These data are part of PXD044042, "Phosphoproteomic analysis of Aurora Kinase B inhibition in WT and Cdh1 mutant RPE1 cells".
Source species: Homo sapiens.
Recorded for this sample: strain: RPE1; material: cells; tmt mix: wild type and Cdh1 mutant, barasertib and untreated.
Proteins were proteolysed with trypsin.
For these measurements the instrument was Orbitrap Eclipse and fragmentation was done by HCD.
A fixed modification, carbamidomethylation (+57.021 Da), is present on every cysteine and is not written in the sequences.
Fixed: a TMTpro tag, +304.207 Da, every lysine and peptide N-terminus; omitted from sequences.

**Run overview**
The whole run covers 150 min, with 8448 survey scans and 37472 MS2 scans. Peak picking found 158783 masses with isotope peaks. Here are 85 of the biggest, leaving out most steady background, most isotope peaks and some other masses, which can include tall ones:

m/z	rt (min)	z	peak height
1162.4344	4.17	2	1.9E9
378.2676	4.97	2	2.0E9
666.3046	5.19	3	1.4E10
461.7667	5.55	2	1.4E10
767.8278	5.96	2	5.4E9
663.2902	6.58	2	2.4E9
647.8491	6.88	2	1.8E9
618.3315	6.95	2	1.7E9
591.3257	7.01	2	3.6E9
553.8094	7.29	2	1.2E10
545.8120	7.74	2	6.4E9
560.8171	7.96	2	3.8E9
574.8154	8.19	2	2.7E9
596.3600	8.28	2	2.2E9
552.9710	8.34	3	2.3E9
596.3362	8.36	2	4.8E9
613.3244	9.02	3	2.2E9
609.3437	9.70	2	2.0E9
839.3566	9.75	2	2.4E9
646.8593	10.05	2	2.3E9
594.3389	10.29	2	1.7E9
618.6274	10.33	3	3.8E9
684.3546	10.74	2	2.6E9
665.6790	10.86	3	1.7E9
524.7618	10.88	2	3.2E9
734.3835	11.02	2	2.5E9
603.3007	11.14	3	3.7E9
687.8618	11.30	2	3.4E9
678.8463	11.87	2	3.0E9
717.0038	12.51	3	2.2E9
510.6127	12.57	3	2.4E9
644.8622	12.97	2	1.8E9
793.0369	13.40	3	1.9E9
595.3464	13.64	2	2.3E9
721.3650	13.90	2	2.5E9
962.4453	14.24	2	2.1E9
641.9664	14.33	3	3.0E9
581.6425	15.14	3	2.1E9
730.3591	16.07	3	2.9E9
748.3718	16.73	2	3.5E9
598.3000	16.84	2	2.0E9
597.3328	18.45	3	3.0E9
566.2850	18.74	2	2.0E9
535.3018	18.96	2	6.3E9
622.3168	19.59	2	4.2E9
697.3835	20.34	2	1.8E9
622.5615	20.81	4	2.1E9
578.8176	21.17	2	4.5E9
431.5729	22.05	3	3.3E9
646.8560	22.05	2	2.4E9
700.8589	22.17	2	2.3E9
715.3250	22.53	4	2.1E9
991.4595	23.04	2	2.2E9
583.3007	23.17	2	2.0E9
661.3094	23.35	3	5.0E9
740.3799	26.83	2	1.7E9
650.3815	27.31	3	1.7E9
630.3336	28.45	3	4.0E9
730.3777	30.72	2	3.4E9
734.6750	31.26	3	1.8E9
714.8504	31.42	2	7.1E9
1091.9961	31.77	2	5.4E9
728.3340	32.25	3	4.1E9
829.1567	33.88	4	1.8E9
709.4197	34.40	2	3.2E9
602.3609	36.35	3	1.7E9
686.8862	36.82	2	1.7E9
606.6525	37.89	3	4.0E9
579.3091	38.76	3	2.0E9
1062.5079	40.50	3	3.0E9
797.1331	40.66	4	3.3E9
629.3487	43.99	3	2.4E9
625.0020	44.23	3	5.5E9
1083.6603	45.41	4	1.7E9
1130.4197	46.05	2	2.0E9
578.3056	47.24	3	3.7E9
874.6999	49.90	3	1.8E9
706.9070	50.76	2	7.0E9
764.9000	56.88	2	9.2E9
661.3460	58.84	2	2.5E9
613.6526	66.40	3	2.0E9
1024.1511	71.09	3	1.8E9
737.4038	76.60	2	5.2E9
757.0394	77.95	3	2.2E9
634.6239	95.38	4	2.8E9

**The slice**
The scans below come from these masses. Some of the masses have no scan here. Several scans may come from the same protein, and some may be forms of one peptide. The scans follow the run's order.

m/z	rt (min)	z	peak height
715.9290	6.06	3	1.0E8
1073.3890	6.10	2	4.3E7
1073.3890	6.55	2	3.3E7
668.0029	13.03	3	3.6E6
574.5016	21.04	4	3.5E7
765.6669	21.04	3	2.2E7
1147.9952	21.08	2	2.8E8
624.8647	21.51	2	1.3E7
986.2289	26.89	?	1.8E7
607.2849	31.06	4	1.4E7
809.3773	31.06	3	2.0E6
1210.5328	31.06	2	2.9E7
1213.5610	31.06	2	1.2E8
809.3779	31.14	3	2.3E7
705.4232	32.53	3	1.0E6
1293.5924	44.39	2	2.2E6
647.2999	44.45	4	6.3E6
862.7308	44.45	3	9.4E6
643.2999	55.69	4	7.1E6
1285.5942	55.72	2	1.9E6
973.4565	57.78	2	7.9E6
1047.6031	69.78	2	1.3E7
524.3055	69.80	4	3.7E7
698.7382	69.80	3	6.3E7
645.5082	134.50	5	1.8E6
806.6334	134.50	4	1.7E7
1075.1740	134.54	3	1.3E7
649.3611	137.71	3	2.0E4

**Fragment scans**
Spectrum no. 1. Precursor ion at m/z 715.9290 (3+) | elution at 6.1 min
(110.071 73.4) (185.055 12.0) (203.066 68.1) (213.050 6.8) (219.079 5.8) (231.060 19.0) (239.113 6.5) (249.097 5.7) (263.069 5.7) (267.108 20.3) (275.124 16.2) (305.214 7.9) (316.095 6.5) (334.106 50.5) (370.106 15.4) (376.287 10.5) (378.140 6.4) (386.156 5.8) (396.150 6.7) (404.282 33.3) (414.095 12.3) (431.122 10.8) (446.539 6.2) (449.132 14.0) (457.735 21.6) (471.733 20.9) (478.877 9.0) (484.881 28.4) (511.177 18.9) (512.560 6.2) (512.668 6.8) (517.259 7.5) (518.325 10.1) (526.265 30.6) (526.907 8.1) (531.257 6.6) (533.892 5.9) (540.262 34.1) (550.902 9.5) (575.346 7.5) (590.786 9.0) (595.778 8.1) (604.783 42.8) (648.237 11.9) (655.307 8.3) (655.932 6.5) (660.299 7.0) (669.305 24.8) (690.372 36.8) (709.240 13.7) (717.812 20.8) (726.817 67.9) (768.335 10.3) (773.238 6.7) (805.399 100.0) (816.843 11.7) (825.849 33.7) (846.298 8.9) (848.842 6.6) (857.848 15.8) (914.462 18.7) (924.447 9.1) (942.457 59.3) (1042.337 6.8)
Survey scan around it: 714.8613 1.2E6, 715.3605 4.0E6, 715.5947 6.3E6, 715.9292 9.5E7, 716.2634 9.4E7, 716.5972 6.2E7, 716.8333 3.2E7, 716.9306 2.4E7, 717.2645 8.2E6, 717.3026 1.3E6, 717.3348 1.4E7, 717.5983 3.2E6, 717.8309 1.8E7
Interpreted peaks: [(110.071, "H immonium"), (203.066, "y2-H3PO4"), (231.060, "int. DD"), (239.113, "int. HE-CO"), (249.097, "int. HE-H2O"), (263.069, "int. DM[Oxidation]"), (267.108, "int. HE"), (275.124, "int. HH"), (305.214, "cleaved tag"), (334.106, "y3-H3PO4"), (376.287, "a1"), (378.140, "int. HEE-H2O"), (396.150, "int. HEE"), (404.282, "b1"), (449.132, "y4-H3PO4"), (471.733, "b6++"), (511.177, "int. HEED"), (518.325, "b2"), (531.257, "b7-H2O++"), (540.262, "b7++"), (575.346, "b3"), (595.778, "b8-H2O++"), (604.783, "b8++"), (660.299, "b9-H2O++"), (669.305, "b9++"), (690.372, "b4"), (717.812, "b10-H2O++"), (726.817, "b10++"), (805.399, "b5"), (848.842, "b12-H2O++"), (857.848, "b12++"), (914.462, "a6"), (924.447, "b6-H2O"), (942.457, "b6")]
Shortlist:
1. VNGDDHHEEDM[Oxidation]DMS[Phospho]D, very high, 99%
From: Serine/arginine-rich splicing factor 11 (SRSF11, Q05519)

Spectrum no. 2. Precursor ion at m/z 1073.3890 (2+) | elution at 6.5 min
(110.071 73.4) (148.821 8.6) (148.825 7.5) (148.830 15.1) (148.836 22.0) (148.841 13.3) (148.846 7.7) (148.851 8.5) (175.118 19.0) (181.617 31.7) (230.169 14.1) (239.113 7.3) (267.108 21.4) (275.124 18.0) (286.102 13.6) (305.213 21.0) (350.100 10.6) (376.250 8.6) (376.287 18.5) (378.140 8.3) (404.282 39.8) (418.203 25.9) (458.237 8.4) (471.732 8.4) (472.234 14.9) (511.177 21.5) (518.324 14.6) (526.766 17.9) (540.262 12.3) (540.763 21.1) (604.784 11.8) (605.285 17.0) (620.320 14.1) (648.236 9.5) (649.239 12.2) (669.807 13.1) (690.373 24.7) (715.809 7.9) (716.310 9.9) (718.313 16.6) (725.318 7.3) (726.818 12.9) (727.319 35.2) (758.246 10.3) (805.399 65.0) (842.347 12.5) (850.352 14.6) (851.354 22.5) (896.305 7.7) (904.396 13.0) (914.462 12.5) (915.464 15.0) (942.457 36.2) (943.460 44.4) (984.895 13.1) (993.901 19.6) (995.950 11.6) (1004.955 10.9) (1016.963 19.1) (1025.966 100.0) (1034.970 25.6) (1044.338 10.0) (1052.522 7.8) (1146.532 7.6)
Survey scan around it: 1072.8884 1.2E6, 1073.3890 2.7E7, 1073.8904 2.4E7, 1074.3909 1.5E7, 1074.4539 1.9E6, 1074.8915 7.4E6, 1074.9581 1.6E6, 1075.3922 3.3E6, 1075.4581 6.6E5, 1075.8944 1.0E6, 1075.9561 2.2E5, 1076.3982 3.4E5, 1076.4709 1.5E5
Same neutral mass as scan 1, at another charge and at about the same time. A modification may sit on another residue here, which would move the fragments between the two sites. Shared peaks include scan 1's b1, b2, b4, b5, b6, b7++, b8++ and b10++.
Interpreted peaks: [(110.071, "H immonium"), (305.213, "cleaved tag"), (350.100, "y3-H3PO4"), (376.287, "a1"), (404.282, "b1"), (511.177, "int. HEED"), (518.324, "b2"), (540.262, "b7++"), (604.784, "b8++"), (605.285, "b8++ M+1"), (690.373, "b4"), (726.818, "b10++"), (805.399, "b5"), (914.462, "a6"), (942.457, "b6")]
Shortlist:
1. VNGDDHHEEDMDM[Oxidation]S[Phospho]D, high, 90%
2. VNGDDHHEEDM[Oxidation]DMS[Phospho]D, very low, 10%
From: Serine/arginine-rich splicing factor 11 (SRSF11, Q05519)

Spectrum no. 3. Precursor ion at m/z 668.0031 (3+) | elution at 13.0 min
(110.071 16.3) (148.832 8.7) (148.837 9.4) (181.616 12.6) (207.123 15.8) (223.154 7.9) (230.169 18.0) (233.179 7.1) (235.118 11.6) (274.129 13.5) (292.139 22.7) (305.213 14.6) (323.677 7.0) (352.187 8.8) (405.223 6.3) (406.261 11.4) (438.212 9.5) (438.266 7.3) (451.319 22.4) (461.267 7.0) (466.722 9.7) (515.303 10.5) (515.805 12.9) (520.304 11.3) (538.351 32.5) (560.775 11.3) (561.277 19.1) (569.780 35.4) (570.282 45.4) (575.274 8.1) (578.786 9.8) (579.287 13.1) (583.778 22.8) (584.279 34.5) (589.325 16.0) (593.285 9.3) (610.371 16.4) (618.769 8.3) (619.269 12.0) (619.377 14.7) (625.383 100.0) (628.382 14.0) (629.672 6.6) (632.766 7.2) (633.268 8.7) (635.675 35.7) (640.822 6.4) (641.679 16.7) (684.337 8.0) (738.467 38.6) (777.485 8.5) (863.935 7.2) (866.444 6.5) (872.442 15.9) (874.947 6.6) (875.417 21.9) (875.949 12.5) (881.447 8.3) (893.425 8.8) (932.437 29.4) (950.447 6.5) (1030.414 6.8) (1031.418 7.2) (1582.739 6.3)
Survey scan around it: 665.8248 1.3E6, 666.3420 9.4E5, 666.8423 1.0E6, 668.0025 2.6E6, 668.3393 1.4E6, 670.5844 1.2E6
Interpreted peaks: [(110.071, "H immonium"), (292.139, "int. GPH"), (305.213, "cleaved tag"), (405.223, "int. GPHI"), (406.261, "b1"), (438.266, "y5++"), (451.319, "y1"), (515.303, "y7++"), (515.805, "y7++ M+1"), (520.304, "b2"), (538.351, "y2"), (583.778, "b10-H3PO4++"), (589.325, "b3-H3PO4"), (625.383, "y3"), (632.766, "b10++"), (633.268, "b10++ M+1"), (738.467, "y4"), (875.417, "b7-H3PO4"), (932.437, "b8-H3PO4"), (1030.414, "b8"), (1031.418, "b8 M+1")]
Shortlist:
1. TNS[Phospho]GGGDGPHISSK, very high, 99%
From: RNA-binding protein 33 (RBM33, Q96EV2)

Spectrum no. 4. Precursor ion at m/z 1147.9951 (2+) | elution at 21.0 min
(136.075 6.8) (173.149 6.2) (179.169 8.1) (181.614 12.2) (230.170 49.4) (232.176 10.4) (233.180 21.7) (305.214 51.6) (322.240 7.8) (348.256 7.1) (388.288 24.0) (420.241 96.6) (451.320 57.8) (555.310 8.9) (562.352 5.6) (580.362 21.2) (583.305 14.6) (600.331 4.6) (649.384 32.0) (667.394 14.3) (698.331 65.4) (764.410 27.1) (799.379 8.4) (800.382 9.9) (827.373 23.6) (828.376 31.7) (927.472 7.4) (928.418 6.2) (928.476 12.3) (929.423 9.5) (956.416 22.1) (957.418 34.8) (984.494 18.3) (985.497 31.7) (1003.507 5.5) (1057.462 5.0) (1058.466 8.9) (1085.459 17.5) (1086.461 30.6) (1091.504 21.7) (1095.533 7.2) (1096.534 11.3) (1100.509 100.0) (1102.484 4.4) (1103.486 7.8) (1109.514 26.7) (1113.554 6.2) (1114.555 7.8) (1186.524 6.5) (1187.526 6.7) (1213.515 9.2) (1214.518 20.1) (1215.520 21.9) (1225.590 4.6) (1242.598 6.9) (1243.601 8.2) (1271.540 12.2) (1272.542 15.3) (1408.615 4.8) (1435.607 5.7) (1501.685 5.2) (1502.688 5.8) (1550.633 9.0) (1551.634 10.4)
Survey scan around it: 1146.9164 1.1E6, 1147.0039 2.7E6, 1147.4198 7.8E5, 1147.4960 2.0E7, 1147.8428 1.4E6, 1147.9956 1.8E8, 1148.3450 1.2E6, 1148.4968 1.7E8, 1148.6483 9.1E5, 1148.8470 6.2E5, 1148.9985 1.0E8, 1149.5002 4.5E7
Interpreted peaks: [(136.075, "Y immonium"), (305.214, "cleaved tag"), (420.241, "b1"), (451.320, "y1"), (555.310, "a2"), (562.352, "y2-H2O"), (580.362, "y2"), (583.305, "b2"), (649.384, "y3-H3PO4"), (698.331, "b3"), (764.410, "y4-H3PO4"), (799.379, "a4"), (827.373, "b4"), (927.472, "y5-H3PO4"), (928.418, "a5"), (956.416, "b5"), (984.494, "y6-H3PO4"), (1057.462, "a6"), (1085.459, "b6"), (1213.515, "b7")]
Shortlist:
1. DYDEEEQGYDS[Phospho]EK, very high, 99%
From: Serine/arginine-rich splicing factor 11 (SRSF11, Q05519)

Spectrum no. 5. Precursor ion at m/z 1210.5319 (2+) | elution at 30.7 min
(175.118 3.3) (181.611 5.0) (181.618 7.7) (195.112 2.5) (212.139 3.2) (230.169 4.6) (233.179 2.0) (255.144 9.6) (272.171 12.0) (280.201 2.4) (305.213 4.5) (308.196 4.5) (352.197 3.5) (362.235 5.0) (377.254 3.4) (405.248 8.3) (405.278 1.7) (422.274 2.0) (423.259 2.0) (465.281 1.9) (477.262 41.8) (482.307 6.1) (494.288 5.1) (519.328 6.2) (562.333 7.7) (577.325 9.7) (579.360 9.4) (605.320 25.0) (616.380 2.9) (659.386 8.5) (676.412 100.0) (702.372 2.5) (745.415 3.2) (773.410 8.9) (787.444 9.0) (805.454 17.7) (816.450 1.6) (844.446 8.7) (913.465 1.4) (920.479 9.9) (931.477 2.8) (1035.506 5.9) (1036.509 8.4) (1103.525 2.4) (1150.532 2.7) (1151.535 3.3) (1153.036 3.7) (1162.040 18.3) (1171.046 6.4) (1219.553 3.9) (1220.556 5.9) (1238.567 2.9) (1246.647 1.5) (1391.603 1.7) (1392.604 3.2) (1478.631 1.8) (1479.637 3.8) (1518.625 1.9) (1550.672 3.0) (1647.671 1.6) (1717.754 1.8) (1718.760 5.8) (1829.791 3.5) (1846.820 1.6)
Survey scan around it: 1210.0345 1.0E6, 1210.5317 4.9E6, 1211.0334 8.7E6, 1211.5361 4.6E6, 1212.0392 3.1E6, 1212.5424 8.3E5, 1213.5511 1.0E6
Interpreted peaks: [(175.118, "y1"), (195.112, "int. PP"), (255.144, "y2-NH3"), (272.171, "y2"), (305.213, "cleaved tag"), (308.196, "int. PPL"), (362.235, "b1"), (405.248, "int. PPPL"), (465.281, "y4-NH3"), (477.262, "b2"), (482.307, "y4"), (562.333, "y5-NH3"), (577.325, "a3"), (579.360, "y5"), (605.320, "b3"), (659.386, "y6-NH3"), (676.412, "y6"), (702.372, "b4"), (745.415, "a5"), (773.410, "b5"), (787.444, "y7-H2O"), (805.454, "y7"), (816.450, "a6"), (844.446, "b6"), (913.465, "b7-H2O"), (920.479, "y8"), (931.477, "b7"), (1035.506, "y9"), (1103.525, "b9"), (1150.532, "y10"), (1151.535, "y10 M+1"), (1219.553, "y11-H3PO4"), (1391.603, "y13-H3PO4"), (1478.631, "y14-H3PO4"), (1717.754, "y17-H3PO4")]
Shortlist:
1. GDQPAASGDS[Phospho]DDDEPPPLPR, very high, 99%
From: Membrane-associated progesterone receptor component 1 (PGRMC1, O00264)

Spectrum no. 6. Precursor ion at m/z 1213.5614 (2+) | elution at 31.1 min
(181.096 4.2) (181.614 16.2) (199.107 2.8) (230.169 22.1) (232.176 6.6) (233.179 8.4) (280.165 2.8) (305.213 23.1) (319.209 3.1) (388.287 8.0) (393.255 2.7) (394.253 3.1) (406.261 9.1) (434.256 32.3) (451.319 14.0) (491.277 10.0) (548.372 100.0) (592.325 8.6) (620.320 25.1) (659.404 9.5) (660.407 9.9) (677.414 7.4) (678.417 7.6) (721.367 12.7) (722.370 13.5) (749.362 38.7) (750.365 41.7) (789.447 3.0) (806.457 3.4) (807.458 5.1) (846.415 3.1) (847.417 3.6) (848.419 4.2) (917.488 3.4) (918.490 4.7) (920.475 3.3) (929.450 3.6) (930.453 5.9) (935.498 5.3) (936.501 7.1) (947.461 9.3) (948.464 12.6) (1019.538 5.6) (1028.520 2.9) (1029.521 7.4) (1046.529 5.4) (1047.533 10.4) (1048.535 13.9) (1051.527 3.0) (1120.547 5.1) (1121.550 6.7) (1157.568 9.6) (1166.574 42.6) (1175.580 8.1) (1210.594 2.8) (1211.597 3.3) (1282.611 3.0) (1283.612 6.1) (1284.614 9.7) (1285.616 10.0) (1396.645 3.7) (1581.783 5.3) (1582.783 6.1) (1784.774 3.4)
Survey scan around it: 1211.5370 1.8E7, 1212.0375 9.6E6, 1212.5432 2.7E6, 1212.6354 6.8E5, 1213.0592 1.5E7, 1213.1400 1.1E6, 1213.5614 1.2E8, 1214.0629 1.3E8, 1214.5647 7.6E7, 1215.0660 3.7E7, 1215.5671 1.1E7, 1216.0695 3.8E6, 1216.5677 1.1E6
Interpreted peaks: [(181.096, "int. PT-H2O"), (199.107, "int. PT"), (305.213, "cleaved tag"), (406.261, "a1"), (434.256, "b1"), (451.319, "y1"), (491.277, "b2"), (548.372, "y2"), (592.325, "a3"), (620.320, "b3"), (659.404, "y3-H2O"), (677.414, "y3"), (721.367, "a4"), (749.362, "b4"), (806.457, "y4"), (846.415, "b5"), (917.488, "y5-H2O"), (929.450, "b6-H2O"), (935.498, "y5"), (947.461, "b6"), (1028.520, "b7-H2O"), (1046.529, "b7"), (1282.611, "y8-H3PO4")]
Shortlist:
1. EGEEPTVYS[Phospho]DEEEPK, high, 95%
From: Membrane-associated progesterone receptor component 1 (PGRMC1, O00264)

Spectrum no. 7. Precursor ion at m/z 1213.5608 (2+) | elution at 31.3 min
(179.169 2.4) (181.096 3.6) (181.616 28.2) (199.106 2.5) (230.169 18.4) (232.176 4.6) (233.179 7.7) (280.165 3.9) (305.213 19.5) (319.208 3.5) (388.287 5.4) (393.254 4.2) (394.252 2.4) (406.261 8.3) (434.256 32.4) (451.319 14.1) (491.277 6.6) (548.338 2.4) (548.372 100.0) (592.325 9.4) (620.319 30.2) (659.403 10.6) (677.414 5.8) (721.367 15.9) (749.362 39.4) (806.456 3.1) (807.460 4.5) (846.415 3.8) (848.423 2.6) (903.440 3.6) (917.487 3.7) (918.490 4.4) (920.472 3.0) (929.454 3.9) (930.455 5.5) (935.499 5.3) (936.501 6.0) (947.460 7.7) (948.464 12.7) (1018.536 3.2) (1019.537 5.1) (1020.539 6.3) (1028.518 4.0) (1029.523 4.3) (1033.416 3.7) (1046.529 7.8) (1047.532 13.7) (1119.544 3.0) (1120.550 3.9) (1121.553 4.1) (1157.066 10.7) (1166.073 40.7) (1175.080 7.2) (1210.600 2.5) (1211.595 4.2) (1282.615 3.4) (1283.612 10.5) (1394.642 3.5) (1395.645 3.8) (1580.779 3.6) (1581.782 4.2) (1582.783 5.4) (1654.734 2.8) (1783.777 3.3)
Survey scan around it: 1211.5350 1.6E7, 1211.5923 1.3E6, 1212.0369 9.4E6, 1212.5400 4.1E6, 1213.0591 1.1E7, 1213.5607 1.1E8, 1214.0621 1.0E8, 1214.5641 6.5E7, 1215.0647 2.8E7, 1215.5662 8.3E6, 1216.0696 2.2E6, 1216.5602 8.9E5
The same precursor as scan 6 and at about the same time. Shared peaks include scan 6's b5, b6, b7, y1, y2, y3, y4 and y5.
Interpreted peaks: [(181.096, "int. PT-H2O"), (199.106, "int. PT"), (305.213, "cleaved tag"), (406.261, "a1"), (434.256, "b1"), (451.319, "y1"), (491.277, "b2"), (548.372, "y2"), (592.325, "a3"), (620.319, "b3"), (659.403, "y3-H2O"), (677.414, "y3"), (721.367, "a4"), (749.362, "b4"), (806.456, "y4"), (846.415, "b5"), (917.487, "y5-H2O"), (929.454, "b6-H2O"), (935.499, "y5"), (936.501, "y5 M+1"), (947.460, "b6"), (1018.536, "a7"), (1028.518, "b7-H2O"), (1029.523, "b7-H2O M+1"), (1046.529, "b7"), (1119.544, "y7-H3PO4"), (1120.550, "y7-H3PO4 M+1"), (1121.553, "y7-H3PO4 M+2"), (1282.615, "y8-H3PO4")]
Shortlist:
1. EGEEPTVYS[Phospho]DEEEPK, very high, 98%
From: Membrane-associated progesterone receptor component 1 (PGRMC1, O00264)

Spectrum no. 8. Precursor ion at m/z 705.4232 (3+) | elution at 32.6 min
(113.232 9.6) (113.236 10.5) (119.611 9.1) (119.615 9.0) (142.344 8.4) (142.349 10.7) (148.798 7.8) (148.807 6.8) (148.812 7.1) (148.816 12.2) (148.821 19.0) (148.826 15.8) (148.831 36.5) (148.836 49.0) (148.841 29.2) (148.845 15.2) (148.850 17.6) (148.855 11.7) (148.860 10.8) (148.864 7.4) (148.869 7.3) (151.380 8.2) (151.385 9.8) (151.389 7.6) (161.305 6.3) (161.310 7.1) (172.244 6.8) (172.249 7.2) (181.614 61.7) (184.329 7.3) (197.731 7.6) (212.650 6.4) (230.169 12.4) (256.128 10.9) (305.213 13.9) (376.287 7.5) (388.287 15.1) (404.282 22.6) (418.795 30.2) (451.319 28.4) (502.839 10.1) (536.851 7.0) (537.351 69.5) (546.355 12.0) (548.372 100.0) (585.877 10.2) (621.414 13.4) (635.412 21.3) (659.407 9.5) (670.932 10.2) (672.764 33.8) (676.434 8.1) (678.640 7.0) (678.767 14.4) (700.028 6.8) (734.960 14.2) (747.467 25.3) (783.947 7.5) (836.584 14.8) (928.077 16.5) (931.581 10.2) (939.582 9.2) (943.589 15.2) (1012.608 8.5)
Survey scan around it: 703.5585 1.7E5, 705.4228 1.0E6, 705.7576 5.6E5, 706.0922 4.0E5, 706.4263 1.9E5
Interpreted peaks: [(305.213, "cleaved tag"), (376.287, "a1"), (404.282, "b1"), (418.795, "b2++"), (451.319, "y1"), (502.839, "b4++"), (537.351, "b5-H3PO4++"), (548.372, "y2"), (585.877, "b6-H3PO4++"), (635.412, "b7-H3PO4++"), (659.407, "y3-NH3"), (670.932, "b8-H3PO4++"), (672.764, "precursor-H3PO4+++"), (676.434, "y3"), (734.960, "b9-H3PO4++"), (747.467, "y4"), (783.947, "b9++"), (836.584, "b2"), (943.589, "y6"), (1012.608, "y7-H3PO4")]
Shortlist:
1. VKPAS[Phospho]PVAQPK, very high, 99%
From: RNA-binding protein 33 (RBM33, Q96EV2)

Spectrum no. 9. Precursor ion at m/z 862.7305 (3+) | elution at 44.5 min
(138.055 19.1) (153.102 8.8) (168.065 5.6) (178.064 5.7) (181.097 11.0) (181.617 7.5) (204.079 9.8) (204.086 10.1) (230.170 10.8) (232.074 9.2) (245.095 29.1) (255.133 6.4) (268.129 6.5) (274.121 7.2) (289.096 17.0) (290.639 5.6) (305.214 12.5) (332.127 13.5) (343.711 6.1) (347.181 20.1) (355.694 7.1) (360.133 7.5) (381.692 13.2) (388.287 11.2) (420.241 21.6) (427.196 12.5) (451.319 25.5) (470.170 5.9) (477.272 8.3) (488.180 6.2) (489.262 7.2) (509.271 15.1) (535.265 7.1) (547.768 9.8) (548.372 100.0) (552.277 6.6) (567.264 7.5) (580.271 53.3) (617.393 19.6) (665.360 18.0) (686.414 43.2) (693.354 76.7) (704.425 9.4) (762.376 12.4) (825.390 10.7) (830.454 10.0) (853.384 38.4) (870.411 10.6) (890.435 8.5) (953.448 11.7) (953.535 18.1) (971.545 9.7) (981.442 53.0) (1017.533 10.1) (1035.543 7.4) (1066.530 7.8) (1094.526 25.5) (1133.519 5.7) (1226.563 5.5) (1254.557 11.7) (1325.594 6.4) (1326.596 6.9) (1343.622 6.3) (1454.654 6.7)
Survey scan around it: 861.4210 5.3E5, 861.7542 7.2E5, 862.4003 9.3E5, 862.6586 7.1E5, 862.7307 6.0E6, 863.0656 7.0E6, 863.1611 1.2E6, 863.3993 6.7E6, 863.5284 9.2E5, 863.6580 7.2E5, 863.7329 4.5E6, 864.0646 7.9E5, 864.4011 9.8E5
Interpreted peaks: [(204.079, "int. CA-CO"), (232.074, "int. CA"), (245.095, "int. PM[Oxidation]"), (274.121, "int. CL"), (289.096, "int. CQ"), (305.214, "cleaved tag"), (332.127, "int. PM[Oxidation]S"), (360.133, "int. CAQ"), (420.241, "b1"), (451.319, "y1"), (535.265, "y7-CH4SO++"), (548.372, "y2"), (552.277, "a2"), (567.264, "y7++"), (580.271, "b2"), (617.393, "y3-H3PO4"), (665.360, "a3"), (693.354, "b3"), (704.425, "y4-H3PO4"), (825.390, "a4"), (853.384, "b4"), (953.448, "a5"), (981.442, "b5"), (1035.543, "y7-H3PO4"), (1066.530, "a6"), (1094.526, "b6"), (1133.519, "y7"), (1226.563, "a7"), (1254.557, "b7"), (1325.594, "b8"), (1326.596, "b8 M+1")]
Shortlist:
1. DCLCQLCAQPM[Oxidation]SSS[Phospho]PK, high, 90%
2. DCLCQLCAQPM[Oxidation]SS[Phospho]SPK, very low, 5%
From: Actin-binding LIM protein 1 (ABLIM1, O14639)

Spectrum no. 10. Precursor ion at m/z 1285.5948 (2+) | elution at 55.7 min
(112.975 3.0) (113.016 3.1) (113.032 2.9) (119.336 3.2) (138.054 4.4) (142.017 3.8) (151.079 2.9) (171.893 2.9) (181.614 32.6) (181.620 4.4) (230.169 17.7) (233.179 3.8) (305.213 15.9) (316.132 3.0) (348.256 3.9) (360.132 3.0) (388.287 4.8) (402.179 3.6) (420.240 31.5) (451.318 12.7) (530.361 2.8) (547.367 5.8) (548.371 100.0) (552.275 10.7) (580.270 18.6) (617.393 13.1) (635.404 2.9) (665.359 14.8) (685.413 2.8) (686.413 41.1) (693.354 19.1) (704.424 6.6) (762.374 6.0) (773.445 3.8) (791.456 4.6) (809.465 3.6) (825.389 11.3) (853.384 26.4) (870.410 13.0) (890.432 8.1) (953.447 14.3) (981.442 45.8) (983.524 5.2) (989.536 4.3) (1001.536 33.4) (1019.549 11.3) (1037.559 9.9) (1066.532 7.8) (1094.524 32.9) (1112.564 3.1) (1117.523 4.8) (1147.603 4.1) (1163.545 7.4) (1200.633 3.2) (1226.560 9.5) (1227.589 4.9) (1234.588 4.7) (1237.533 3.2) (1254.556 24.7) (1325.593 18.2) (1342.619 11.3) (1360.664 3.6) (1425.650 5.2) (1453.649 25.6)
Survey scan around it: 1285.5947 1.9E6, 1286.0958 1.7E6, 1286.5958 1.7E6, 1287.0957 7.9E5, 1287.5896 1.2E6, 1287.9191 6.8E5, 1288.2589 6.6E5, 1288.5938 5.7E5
Against scan 9, this peptide measures about 15.99 Da lighter. The peaks in common include scan 9's b3, b4, b5, b6, b7, b8, y1 and y2. Shifted by that mass: that scan's y7 to 1117.523.
Interpreted peaks: [(305.213, "cleaved tag"), (316.132, "int. PMS"), (360.132, "int. CAQ"), (402.179, "int. LCQ"), (420.240, "b1"), (451.318, "y1"), (530.361, "y2-H2O"), (548.371, "y2"), (552.275, "a2"), (580.270, "b2"), (617.393, "y3-H3PO4"), (665.359, "a3"), (693.354, "b3"), (704.424, "y4-H3PO4"), (791.456, "y5-H3PO4"), (825.389, "a4"), (853.384, "b4"), (890.432, "y13-H3PO4++"), (953.447, "a5"), (981.442, "b5"), (1019.549, "y7-H3PO4"), (1066.532, "a6"), (1094.524, "b6"), (1117.523, "y7"), (1147.603, "y8-H3PO4"), (1226.560, "a7"), (1237.533, "b7-NH3"), (1254.556, "b7"), (1325.593, "b8"), (1425.650, "a9"), (1453.649, "b9")]
Shortlist:
1. DCLCQLCAQPMSSS[Phospho]PK, moderate, 70%
2. DCLCQLCAQPMSS[Phospho]SPK, very low, 25%
From: Actin-binding LIM protein 1 (ABLIM1, O14639)

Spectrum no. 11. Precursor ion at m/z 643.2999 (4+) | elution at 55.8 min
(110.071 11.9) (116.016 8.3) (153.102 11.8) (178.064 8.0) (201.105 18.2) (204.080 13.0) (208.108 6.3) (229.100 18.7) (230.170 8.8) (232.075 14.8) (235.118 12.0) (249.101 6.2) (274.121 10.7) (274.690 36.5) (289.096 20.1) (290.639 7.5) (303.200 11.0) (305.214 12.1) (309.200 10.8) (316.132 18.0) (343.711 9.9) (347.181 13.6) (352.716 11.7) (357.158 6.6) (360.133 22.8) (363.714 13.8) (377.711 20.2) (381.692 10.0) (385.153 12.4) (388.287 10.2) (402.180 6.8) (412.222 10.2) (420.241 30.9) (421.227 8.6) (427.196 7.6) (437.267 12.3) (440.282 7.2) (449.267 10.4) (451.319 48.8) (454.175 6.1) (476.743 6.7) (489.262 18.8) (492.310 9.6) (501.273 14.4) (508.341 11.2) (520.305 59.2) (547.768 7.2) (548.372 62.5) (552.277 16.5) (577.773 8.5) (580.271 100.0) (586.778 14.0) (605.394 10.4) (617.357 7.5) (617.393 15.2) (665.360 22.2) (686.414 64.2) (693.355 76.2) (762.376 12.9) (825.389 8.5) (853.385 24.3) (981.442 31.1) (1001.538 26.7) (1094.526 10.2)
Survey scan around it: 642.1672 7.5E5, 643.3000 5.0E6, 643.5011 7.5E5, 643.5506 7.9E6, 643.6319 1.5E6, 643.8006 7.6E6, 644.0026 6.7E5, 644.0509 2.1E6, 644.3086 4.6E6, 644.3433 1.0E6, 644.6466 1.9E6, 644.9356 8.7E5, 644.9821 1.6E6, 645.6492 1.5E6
Relative to scan 9, the neutral mass is about 16.00 Da lighter. The peaks in common include scan 9's b1, b2, b3, b4, b5, b6, y1 and y2.
Interpreted peaks: [(201.105, "int. PM-CO"), (204.080, "int. CA-CO"), (229.100, "int. PM"), (232.075, "int. CA"), (274.121, "int. CL"), (274.690, "y2++"), (289.096, "int. CQ"), (305.214, "cleaved tag"), (309.200, "y3-H3PO4++"), (316.132, "int. PMS"), (352.716, "y4-H3PO4++"), (357.158, "int. QPM"), (360.133, "int. CAQ"), (402.180, "int. LCQ"), (420.241, "b1"), (451.319, "y1"), (548.372, "y2"), (552.277, "a2"), (580.271, "b2"), (617.393, "y3-H3PO4"), (665.360, "a3"), (693.355, "b3"), (825.389, "a4"), (853.385, "b4"), (981.442, "b5"), (1094.526, "b6")]
Shortlist:
1. DCLCQLCAQPMSSS[Phospho]PK, very high, 98%
From: Actin-binding LIM protein 1 (ABLIM1, O14639)

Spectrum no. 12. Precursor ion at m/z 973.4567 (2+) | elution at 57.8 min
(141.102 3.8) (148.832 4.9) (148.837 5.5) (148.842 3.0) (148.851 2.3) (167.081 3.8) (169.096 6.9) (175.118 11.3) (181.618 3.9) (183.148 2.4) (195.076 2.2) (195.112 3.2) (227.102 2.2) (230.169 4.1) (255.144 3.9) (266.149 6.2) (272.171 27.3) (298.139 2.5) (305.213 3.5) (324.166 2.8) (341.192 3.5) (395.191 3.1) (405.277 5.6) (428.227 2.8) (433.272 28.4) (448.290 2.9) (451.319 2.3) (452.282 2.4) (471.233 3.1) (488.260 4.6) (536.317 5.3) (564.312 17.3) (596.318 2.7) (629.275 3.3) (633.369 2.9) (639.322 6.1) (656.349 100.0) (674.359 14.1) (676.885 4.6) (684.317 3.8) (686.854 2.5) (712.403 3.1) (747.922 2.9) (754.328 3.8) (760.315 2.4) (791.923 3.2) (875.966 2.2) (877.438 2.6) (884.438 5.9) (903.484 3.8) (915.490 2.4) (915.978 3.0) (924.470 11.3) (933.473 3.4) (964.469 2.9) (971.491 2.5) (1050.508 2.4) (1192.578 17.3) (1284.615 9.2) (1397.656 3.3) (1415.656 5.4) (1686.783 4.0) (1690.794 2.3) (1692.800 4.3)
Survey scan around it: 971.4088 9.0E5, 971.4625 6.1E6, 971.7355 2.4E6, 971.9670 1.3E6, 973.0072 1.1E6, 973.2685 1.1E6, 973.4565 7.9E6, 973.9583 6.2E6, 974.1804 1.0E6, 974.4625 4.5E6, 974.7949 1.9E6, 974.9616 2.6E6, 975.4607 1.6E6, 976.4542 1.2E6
Interpreted peaks: [(141.102, "int. PA-CO"), (169.096, "int. PA"), (175.118, "y1"), (255.144, "y2-NH3"), (272.171, "y2"), (305.213, "cleaved tag"), (341.192, "y3-H3PO4"), (405.277, "a1"), (433.272, "b1"), (488.260, "y4-H3PO4"), (536.317, "a2"), (564.312, "b2"), (629.275, "int. PSESLD"), (633.369, "a3"), (656.349, "y6-H3PO4"), (754.328, "y6"), (877.438, "b5"), (924.470, "precursor-H3PO4++"), (964.469, "b6"), (971.491, "y9-H3PO4"), (1192.578, "b8"), (1284.615, "y12-H3PO4"), (1415.656, "y13-H3PO4")]
Shortlist:
1. QMPSESLDPAFS[Phospho]PR, very high, 99%
From: BRISC complex subunit Abraxas 2 (ABRAXAS2, Q15018)

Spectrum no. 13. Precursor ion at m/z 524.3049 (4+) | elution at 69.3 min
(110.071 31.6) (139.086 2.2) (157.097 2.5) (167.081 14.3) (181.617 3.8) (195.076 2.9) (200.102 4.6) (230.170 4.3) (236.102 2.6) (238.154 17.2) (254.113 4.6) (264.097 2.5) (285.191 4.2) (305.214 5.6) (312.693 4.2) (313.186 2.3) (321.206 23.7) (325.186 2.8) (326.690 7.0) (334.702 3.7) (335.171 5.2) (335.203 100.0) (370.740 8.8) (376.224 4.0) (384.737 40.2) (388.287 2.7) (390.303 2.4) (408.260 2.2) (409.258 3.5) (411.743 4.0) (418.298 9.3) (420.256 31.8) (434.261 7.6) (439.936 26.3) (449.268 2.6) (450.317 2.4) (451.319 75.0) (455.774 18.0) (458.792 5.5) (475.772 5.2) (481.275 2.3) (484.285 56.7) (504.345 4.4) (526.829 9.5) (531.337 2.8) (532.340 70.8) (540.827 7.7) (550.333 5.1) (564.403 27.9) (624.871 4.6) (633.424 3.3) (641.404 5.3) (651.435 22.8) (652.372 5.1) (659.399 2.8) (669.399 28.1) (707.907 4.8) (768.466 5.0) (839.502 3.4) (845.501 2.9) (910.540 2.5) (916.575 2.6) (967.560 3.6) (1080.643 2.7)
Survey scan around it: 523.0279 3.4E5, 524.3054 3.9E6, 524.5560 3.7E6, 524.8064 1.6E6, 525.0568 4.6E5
Interpreted peaks: [(110.071, "H immonium"), (200.102, "int. AAG"), (305.214, "cleaved tag"), (313.186, "int. AAGL"), (326.690, "b3-NH3++"), (335.203, "b3++"), (376.224, "b4-NH3++"), (384.737, "b4++"), (390.303, "a1"), (409.258, "y5-H3PO4++"), (411.743, "b5-NH3++"), (418.298, "b1"), (420.256, "b5++"), (451.319, "y1"), (455.774, "b6++"), (458.792, "y6-H3PO4++"), (475.772, "b7-NH3++"), (484.285, "b7++"), (504.345, "a2"), (532.340, "b2"), (540.827, "b8++"), (564.403, "y2"), (624.871, "b10-H3PO4++"), (633.424, "y3-H2O"), (641.404, "a3"), (651.435, "y3"), (652.372, "b3-NH3"), (669.399, "b3"), (768.466, "b4"), (839.502, "b5"), (910.540, "b6"), (916.575, "y6-H3PO4"), (967.560, "b7"), (1080.643, "b8")]
Shortlist:
1. LNHVAAGLVS[Phospho]PSLK, very high, 99%
From: Serine/arginine-rich splicing factor 11 (SRSF11, Q05519)

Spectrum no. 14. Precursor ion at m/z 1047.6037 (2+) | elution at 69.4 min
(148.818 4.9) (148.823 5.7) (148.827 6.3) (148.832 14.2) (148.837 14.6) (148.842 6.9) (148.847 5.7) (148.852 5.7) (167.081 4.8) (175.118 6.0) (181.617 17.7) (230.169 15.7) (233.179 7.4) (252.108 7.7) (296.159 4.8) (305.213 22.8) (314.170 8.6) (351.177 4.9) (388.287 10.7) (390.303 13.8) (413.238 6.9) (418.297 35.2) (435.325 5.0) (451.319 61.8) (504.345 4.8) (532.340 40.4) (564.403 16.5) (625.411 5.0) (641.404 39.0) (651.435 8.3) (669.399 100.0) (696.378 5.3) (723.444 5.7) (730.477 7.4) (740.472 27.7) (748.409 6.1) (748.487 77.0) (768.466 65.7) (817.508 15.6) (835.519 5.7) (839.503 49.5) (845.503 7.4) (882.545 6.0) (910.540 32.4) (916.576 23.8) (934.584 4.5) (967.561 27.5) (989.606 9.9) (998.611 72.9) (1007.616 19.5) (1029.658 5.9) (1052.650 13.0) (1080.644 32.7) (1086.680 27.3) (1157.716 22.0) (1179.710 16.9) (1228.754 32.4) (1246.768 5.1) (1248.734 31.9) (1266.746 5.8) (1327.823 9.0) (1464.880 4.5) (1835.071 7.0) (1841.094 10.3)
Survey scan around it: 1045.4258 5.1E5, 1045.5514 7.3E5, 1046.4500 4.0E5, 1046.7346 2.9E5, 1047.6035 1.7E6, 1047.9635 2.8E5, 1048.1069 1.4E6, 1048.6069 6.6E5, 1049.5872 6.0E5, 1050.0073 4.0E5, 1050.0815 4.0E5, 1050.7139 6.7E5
Same neutral mass as scan 13, in a different charge state and at about the same time. Shared peaks include scan 13's b4, b5, b6, b7, b8, y1, y2 and y3.
Interpreted peaks: [(252.108, "int. NH"), (305.213, "cleaved tag"), (351.177, "int. NHV"), (390.303, "a1"), (418.297, "b1"), (451.319, "y1"), (504.345, "a2"), (532.340, "b2"), (564.403, "y2"), (641.404, "a3"), (651.435, "y3"), (669.399, "b3"), (730.477, "y4-H2O"), (740.472, "a4"), (748.487, "y4"), (768.466, "b4"), (817.508, "y5-H3PO4"), (839.503, "b5"), (882.545, "a6"), (910.540, "b6"), (916.576, "y6-H3PO4"), (967.561, "b7"), (998.611, "precursor-H3PO4++"), (1029.658, "y7-H3PO4"), (1052.650, "a8"), (1080.644, "b8"), (1086.680, "y8-H3PO4"), (1157.716, "y9-H3PO4"), (1179.710, "b9"), (1228.754, "y10-H3PO4"), (1248.734, "b10-H3PO4"), (1327.823, "y11-H3PO4"), (1464.880, "y12-H3PO4")]
Shortlist:
1. LNHVAAGLVS[Phospho]PSLK, very high, 99%
From: Serine/arginine-rich splicing factor 11 (SRSF11, Q05519)

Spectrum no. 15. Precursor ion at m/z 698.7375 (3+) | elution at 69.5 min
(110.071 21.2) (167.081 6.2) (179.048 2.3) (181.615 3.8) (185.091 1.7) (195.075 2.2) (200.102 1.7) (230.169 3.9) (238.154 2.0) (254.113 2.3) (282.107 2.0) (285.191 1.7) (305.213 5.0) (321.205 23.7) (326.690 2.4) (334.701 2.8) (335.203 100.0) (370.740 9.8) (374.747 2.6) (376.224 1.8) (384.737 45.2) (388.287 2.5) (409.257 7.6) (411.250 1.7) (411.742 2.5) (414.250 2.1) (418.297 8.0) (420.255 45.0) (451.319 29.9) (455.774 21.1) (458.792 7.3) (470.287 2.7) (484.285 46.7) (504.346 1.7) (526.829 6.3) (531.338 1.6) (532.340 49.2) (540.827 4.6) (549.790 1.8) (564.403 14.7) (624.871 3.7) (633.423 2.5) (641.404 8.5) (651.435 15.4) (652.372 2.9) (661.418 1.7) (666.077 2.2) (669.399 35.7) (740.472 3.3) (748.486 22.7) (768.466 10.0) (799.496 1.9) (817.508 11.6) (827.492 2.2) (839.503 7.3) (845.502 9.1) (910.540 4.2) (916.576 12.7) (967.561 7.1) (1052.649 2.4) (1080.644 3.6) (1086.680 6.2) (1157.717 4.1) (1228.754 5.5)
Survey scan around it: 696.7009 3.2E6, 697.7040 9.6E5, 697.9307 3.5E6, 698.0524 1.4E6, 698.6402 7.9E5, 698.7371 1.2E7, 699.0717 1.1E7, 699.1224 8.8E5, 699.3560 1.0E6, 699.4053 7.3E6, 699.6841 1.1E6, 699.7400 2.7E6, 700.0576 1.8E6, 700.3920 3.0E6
Same neutral mass as scan 13, in a different charge state and at about the same time. Recurring here: that scan's b6++, b7, b7++, b8, b8++, y1, y2 and y3.
Interpreted peaks: [(110.071, "H immonium"), (167.081, "int. PS-H2O"), (185.091, "int. PS"), (200.102, "int. AAG"), (305.213, "cleaved tag"), (326.690, "b3-NH3++"), (335.203, "b3++"), (374.747, "y4++"), (376.224, "b4-NH3++"), (384.737, "b4++"), (409.257, "y5-H3PO4++"), (411.250, "b5-H2O++"), (411.742, "b5-NH3++"), (418.297, "b1"), (420.255, "b5++"), (451.319, "y1"), (455.774, "b6++"), (458.792, "y6-H3PO4++"), (484.285, "b7++"), (504.346, "a2"), (532.340, "b2"), (540.827, "b8++"), (564.403, "y2"), (624.871, "b10-H3PO4++"), (633.423, "y3-H2O"), (641.404, "a3"), (651.435, "y3"), (652.372, "b3-NH3"), (666.077, "precursor-H3PO4+++"), (669.399, "b3"), (740.472, "a4"), (748.486, "y4"), (768.466, "b4"), (817.508, "y5-H3PO4"), (839.503, "b5"), (910.540, "b6"), (916.576, "y6-H3PO4"), (967.561, "b7"), (1052.649, "a8"), (1080.644, "b8"), (1086.680, "y8-H3PO4"), (1157.717, "y9-H3PO4"), (1228.754, "y10-H3PO4")]
Shortlist:
1. LNHVAAGLVS[Phospho]PSLK, very high, 99%
From: Serine/arginine-rich splicing factor 11 (SRSF11, Q05519)

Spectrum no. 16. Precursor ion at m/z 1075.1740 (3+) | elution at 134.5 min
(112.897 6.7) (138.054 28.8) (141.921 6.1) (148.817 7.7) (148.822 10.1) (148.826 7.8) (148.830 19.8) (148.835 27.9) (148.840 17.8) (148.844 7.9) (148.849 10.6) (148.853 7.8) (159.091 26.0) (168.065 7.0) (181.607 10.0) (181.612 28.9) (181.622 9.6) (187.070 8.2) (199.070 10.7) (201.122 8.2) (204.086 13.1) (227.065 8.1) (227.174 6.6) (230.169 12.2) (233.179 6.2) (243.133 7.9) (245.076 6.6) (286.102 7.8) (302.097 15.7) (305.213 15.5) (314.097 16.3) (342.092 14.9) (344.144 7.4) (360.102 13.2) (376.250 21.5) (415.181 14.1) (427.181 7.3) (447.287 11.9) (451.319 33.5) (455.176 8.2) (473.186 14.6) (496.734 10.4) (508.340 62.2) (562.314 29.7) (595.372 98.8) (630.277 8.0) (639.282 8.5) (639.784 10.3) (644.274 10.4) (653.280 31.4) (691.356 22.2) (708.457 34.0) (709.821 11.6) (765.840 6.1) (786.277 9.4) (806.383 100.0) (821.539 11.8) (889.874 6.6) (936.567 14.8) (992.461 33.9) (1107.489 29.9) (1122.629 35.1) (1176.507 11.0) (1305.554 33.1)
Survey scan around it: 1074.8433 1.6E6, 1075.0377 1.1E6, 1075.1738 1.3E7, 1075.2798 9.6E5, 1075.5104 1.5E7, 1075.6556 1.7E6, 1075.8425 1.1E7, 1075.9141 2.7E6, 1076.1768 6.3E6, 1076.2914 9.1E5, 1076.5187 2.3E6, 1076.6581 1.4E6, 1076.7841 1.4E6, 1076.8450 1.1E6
Interpreted peaks: [(159.091, "W immonium"), (187.070, "int. AD"), (201.122, "int. LS"), (227.065, "int. DE-H2O"), (227.174, "int. LL"), (243.133, "int. EL"), (245.076, "int. DE"), (302.097, "int. GED"), (305.213, "cleaved tag"), (342.092, "int. DED-H2O"), (344.144, "int. DDL"), (360.102, "int. DED"), (376.250, "b1"), (415.181, "int. LGED"), (447.287, "b2"), (451.319, "y1"), (473.186, "int. LEDD"), (508.340, "y2"), (562.314, "b3"), (595.372, "y3"), (691.356, "b4"), (708.457, "y4"), (806.383, "b5"), (821.539, "y5"), (936.567, "y6"), (992.461, "b6"), (1107.489, "b7"), (1122.629, "y8"), (1176.507, "b8-H3PO4"), (1305.554, "b9-H3PO4")]
Shortlist:
1. AADEDWDS[Phospho]ELEDDLLGEDLLSGK, very high, 99%
From: RNA-binding protein 33 (RBM33, Q96EV2)

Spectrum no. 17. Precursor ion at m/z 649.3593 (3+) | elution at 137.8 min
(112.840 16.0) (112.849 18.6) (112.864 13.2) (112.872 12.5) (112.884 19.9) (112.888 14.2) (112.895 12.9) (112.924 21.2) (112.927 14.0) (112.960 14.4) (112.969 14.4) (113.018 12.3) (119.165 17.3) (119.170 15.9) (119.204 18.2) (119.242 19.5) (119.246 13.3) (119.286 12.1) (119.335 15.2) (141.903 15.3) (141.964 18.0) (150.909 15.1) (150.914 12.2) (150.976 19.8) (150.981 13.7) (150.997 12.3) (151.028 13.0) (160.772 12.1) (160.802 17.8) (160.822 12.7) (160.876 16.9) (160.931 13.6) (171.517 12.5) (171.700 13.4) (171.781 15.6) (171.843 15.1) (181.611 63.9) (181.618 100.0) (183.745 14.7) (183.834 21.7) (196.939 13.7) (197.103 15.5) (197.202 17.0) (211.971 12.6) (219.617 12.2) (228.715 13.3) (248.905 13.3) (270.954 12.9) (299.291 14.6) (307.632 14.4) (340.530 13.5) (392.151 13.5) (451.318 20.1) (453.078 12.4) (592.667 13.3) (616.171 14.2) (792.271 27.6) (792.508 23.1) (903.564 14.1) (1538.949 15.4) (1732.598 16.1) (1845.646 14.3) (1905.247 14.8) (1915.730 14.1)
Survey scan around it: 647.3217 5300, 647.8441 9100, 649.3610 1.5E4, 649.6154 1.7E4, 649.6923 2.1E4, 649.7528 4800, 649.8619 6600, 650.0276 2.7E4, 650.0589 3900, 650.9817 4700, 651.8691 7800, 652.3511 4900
Interpreted peaks: no assignments
Shortlist: unknown

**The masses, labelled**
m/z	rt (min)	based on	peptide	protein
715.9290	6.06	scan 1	VNGDDHHEEDM[Oxidation]DMS[Phospho]D	SRSF11
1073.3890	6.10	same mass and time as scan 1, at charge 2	VNGDDHHEEDM[Oxidation]DMS[Phospho]D	SRSF11
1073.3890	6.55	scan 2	VNGDDHHEEDMDM[Oxidation]S[Phospho]D (site uncertain)	SRSF11
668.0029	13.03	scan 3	TNS[Phospho]GGGDGPHISSK	RBM33
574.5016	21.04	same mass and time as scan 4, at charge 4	DYDEEEQGYDS[Phospho]EK	SRSF11
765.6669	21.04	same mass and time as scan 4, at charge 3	DYDEEEQGYDS[Phospho]EK	SRSF11
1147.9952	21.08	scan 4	DYDEEEQGYDS[Phospho]EK	SRSF11
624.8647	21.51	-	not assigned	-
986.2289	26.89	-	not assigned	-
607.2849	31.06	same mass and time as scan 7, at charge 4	EGEEPTVYS[Phospho]DEEEPK	PGRMC1
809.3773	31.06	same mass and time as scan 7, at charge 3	EGEEPTVYS[Phospho]DEEEPK	PGRMC1
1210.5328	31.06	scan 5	GDQPAASGDS[Phospho]DDDEPPPLPR	PGRMC1
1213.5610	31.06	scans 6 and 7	EGEEPTVYS[Phospho]DEEEPK	PGRMC1
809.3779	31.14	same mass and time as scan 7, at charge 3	EGEEPTVYS[Phospho]DEEEPK	PGRMC1
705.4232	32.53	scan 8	VKPAS[Phospho]PVAQPK	RBM33
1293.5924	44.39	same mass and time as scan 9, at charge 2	DCLCQLCAQPM[Oxidation]SSS[Phospho]PK (site uncertain)	ABLIM1
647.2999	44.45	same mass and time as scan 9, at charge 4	DCLCQLCAQPM[Oxidation]SSS[Phospho]PK (site uncertain)	ABLIM1
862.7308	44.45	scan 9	DCLCQLCAQPM[Oxidation]SSS[Phospho]PK (site uncertain)	ABLIM1
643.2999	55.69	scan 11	DCLCQLCAQPMSSS[Phospho]PK	ABLIM1
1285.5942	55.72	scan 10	DCLCQLCAQPMSSS[Phospho]PK (site uncertain)	ABLIM1
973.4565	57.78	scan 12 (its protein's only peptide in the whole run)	QMPSESLDPAFS[Phospho]PR	ABRAXAS2 (rests on one peptide)
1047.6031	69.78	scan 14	LNHVAAGLVS[Phospho]PSLK	SRSF11
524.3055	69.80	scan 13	LNHVAAGLVS[Phospho]PSLK	SRSF11
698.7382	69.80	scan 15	LNHVAAGLVS[Phospho]PSLK	SRSF11
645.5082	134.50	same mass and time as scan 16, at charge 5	AADEDWDS[Phospho]ELEDDLLGEDLLSGK	RBM33
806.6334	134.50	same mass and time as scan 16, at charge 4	AADEDWDS[Phospho]ELEDDLLGEDLLSGK	RBM33
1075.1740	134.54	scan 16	AADEDWDS[Phospho]ELEDDLLGEDLLSGK	RBM33
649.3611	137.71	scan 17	not assigned	-

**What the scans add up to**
- Scans 1, 2, 4, 13, 14 and 15: 3 peptides of Serine/arginine-rich splicing factor 11 (SRSF11, Q05519). These scans cover residues 198-211, 424-436 and 470-484 of its 484 residues.
- Scans 3, 8 and 16: 3 peptides of RNA-binding protein 33 (RBM33, Q96EV2). These scans cover residues 34-56, 761-771 and 971-984 of its 1170 residues.
- Scans 5, 6 and 7: 2 peptides of Membrane-associated progesterone receptor component 1 (PGRMC1, O00264). These scans cover residues 48-67 and 173-187 of its 195 residues.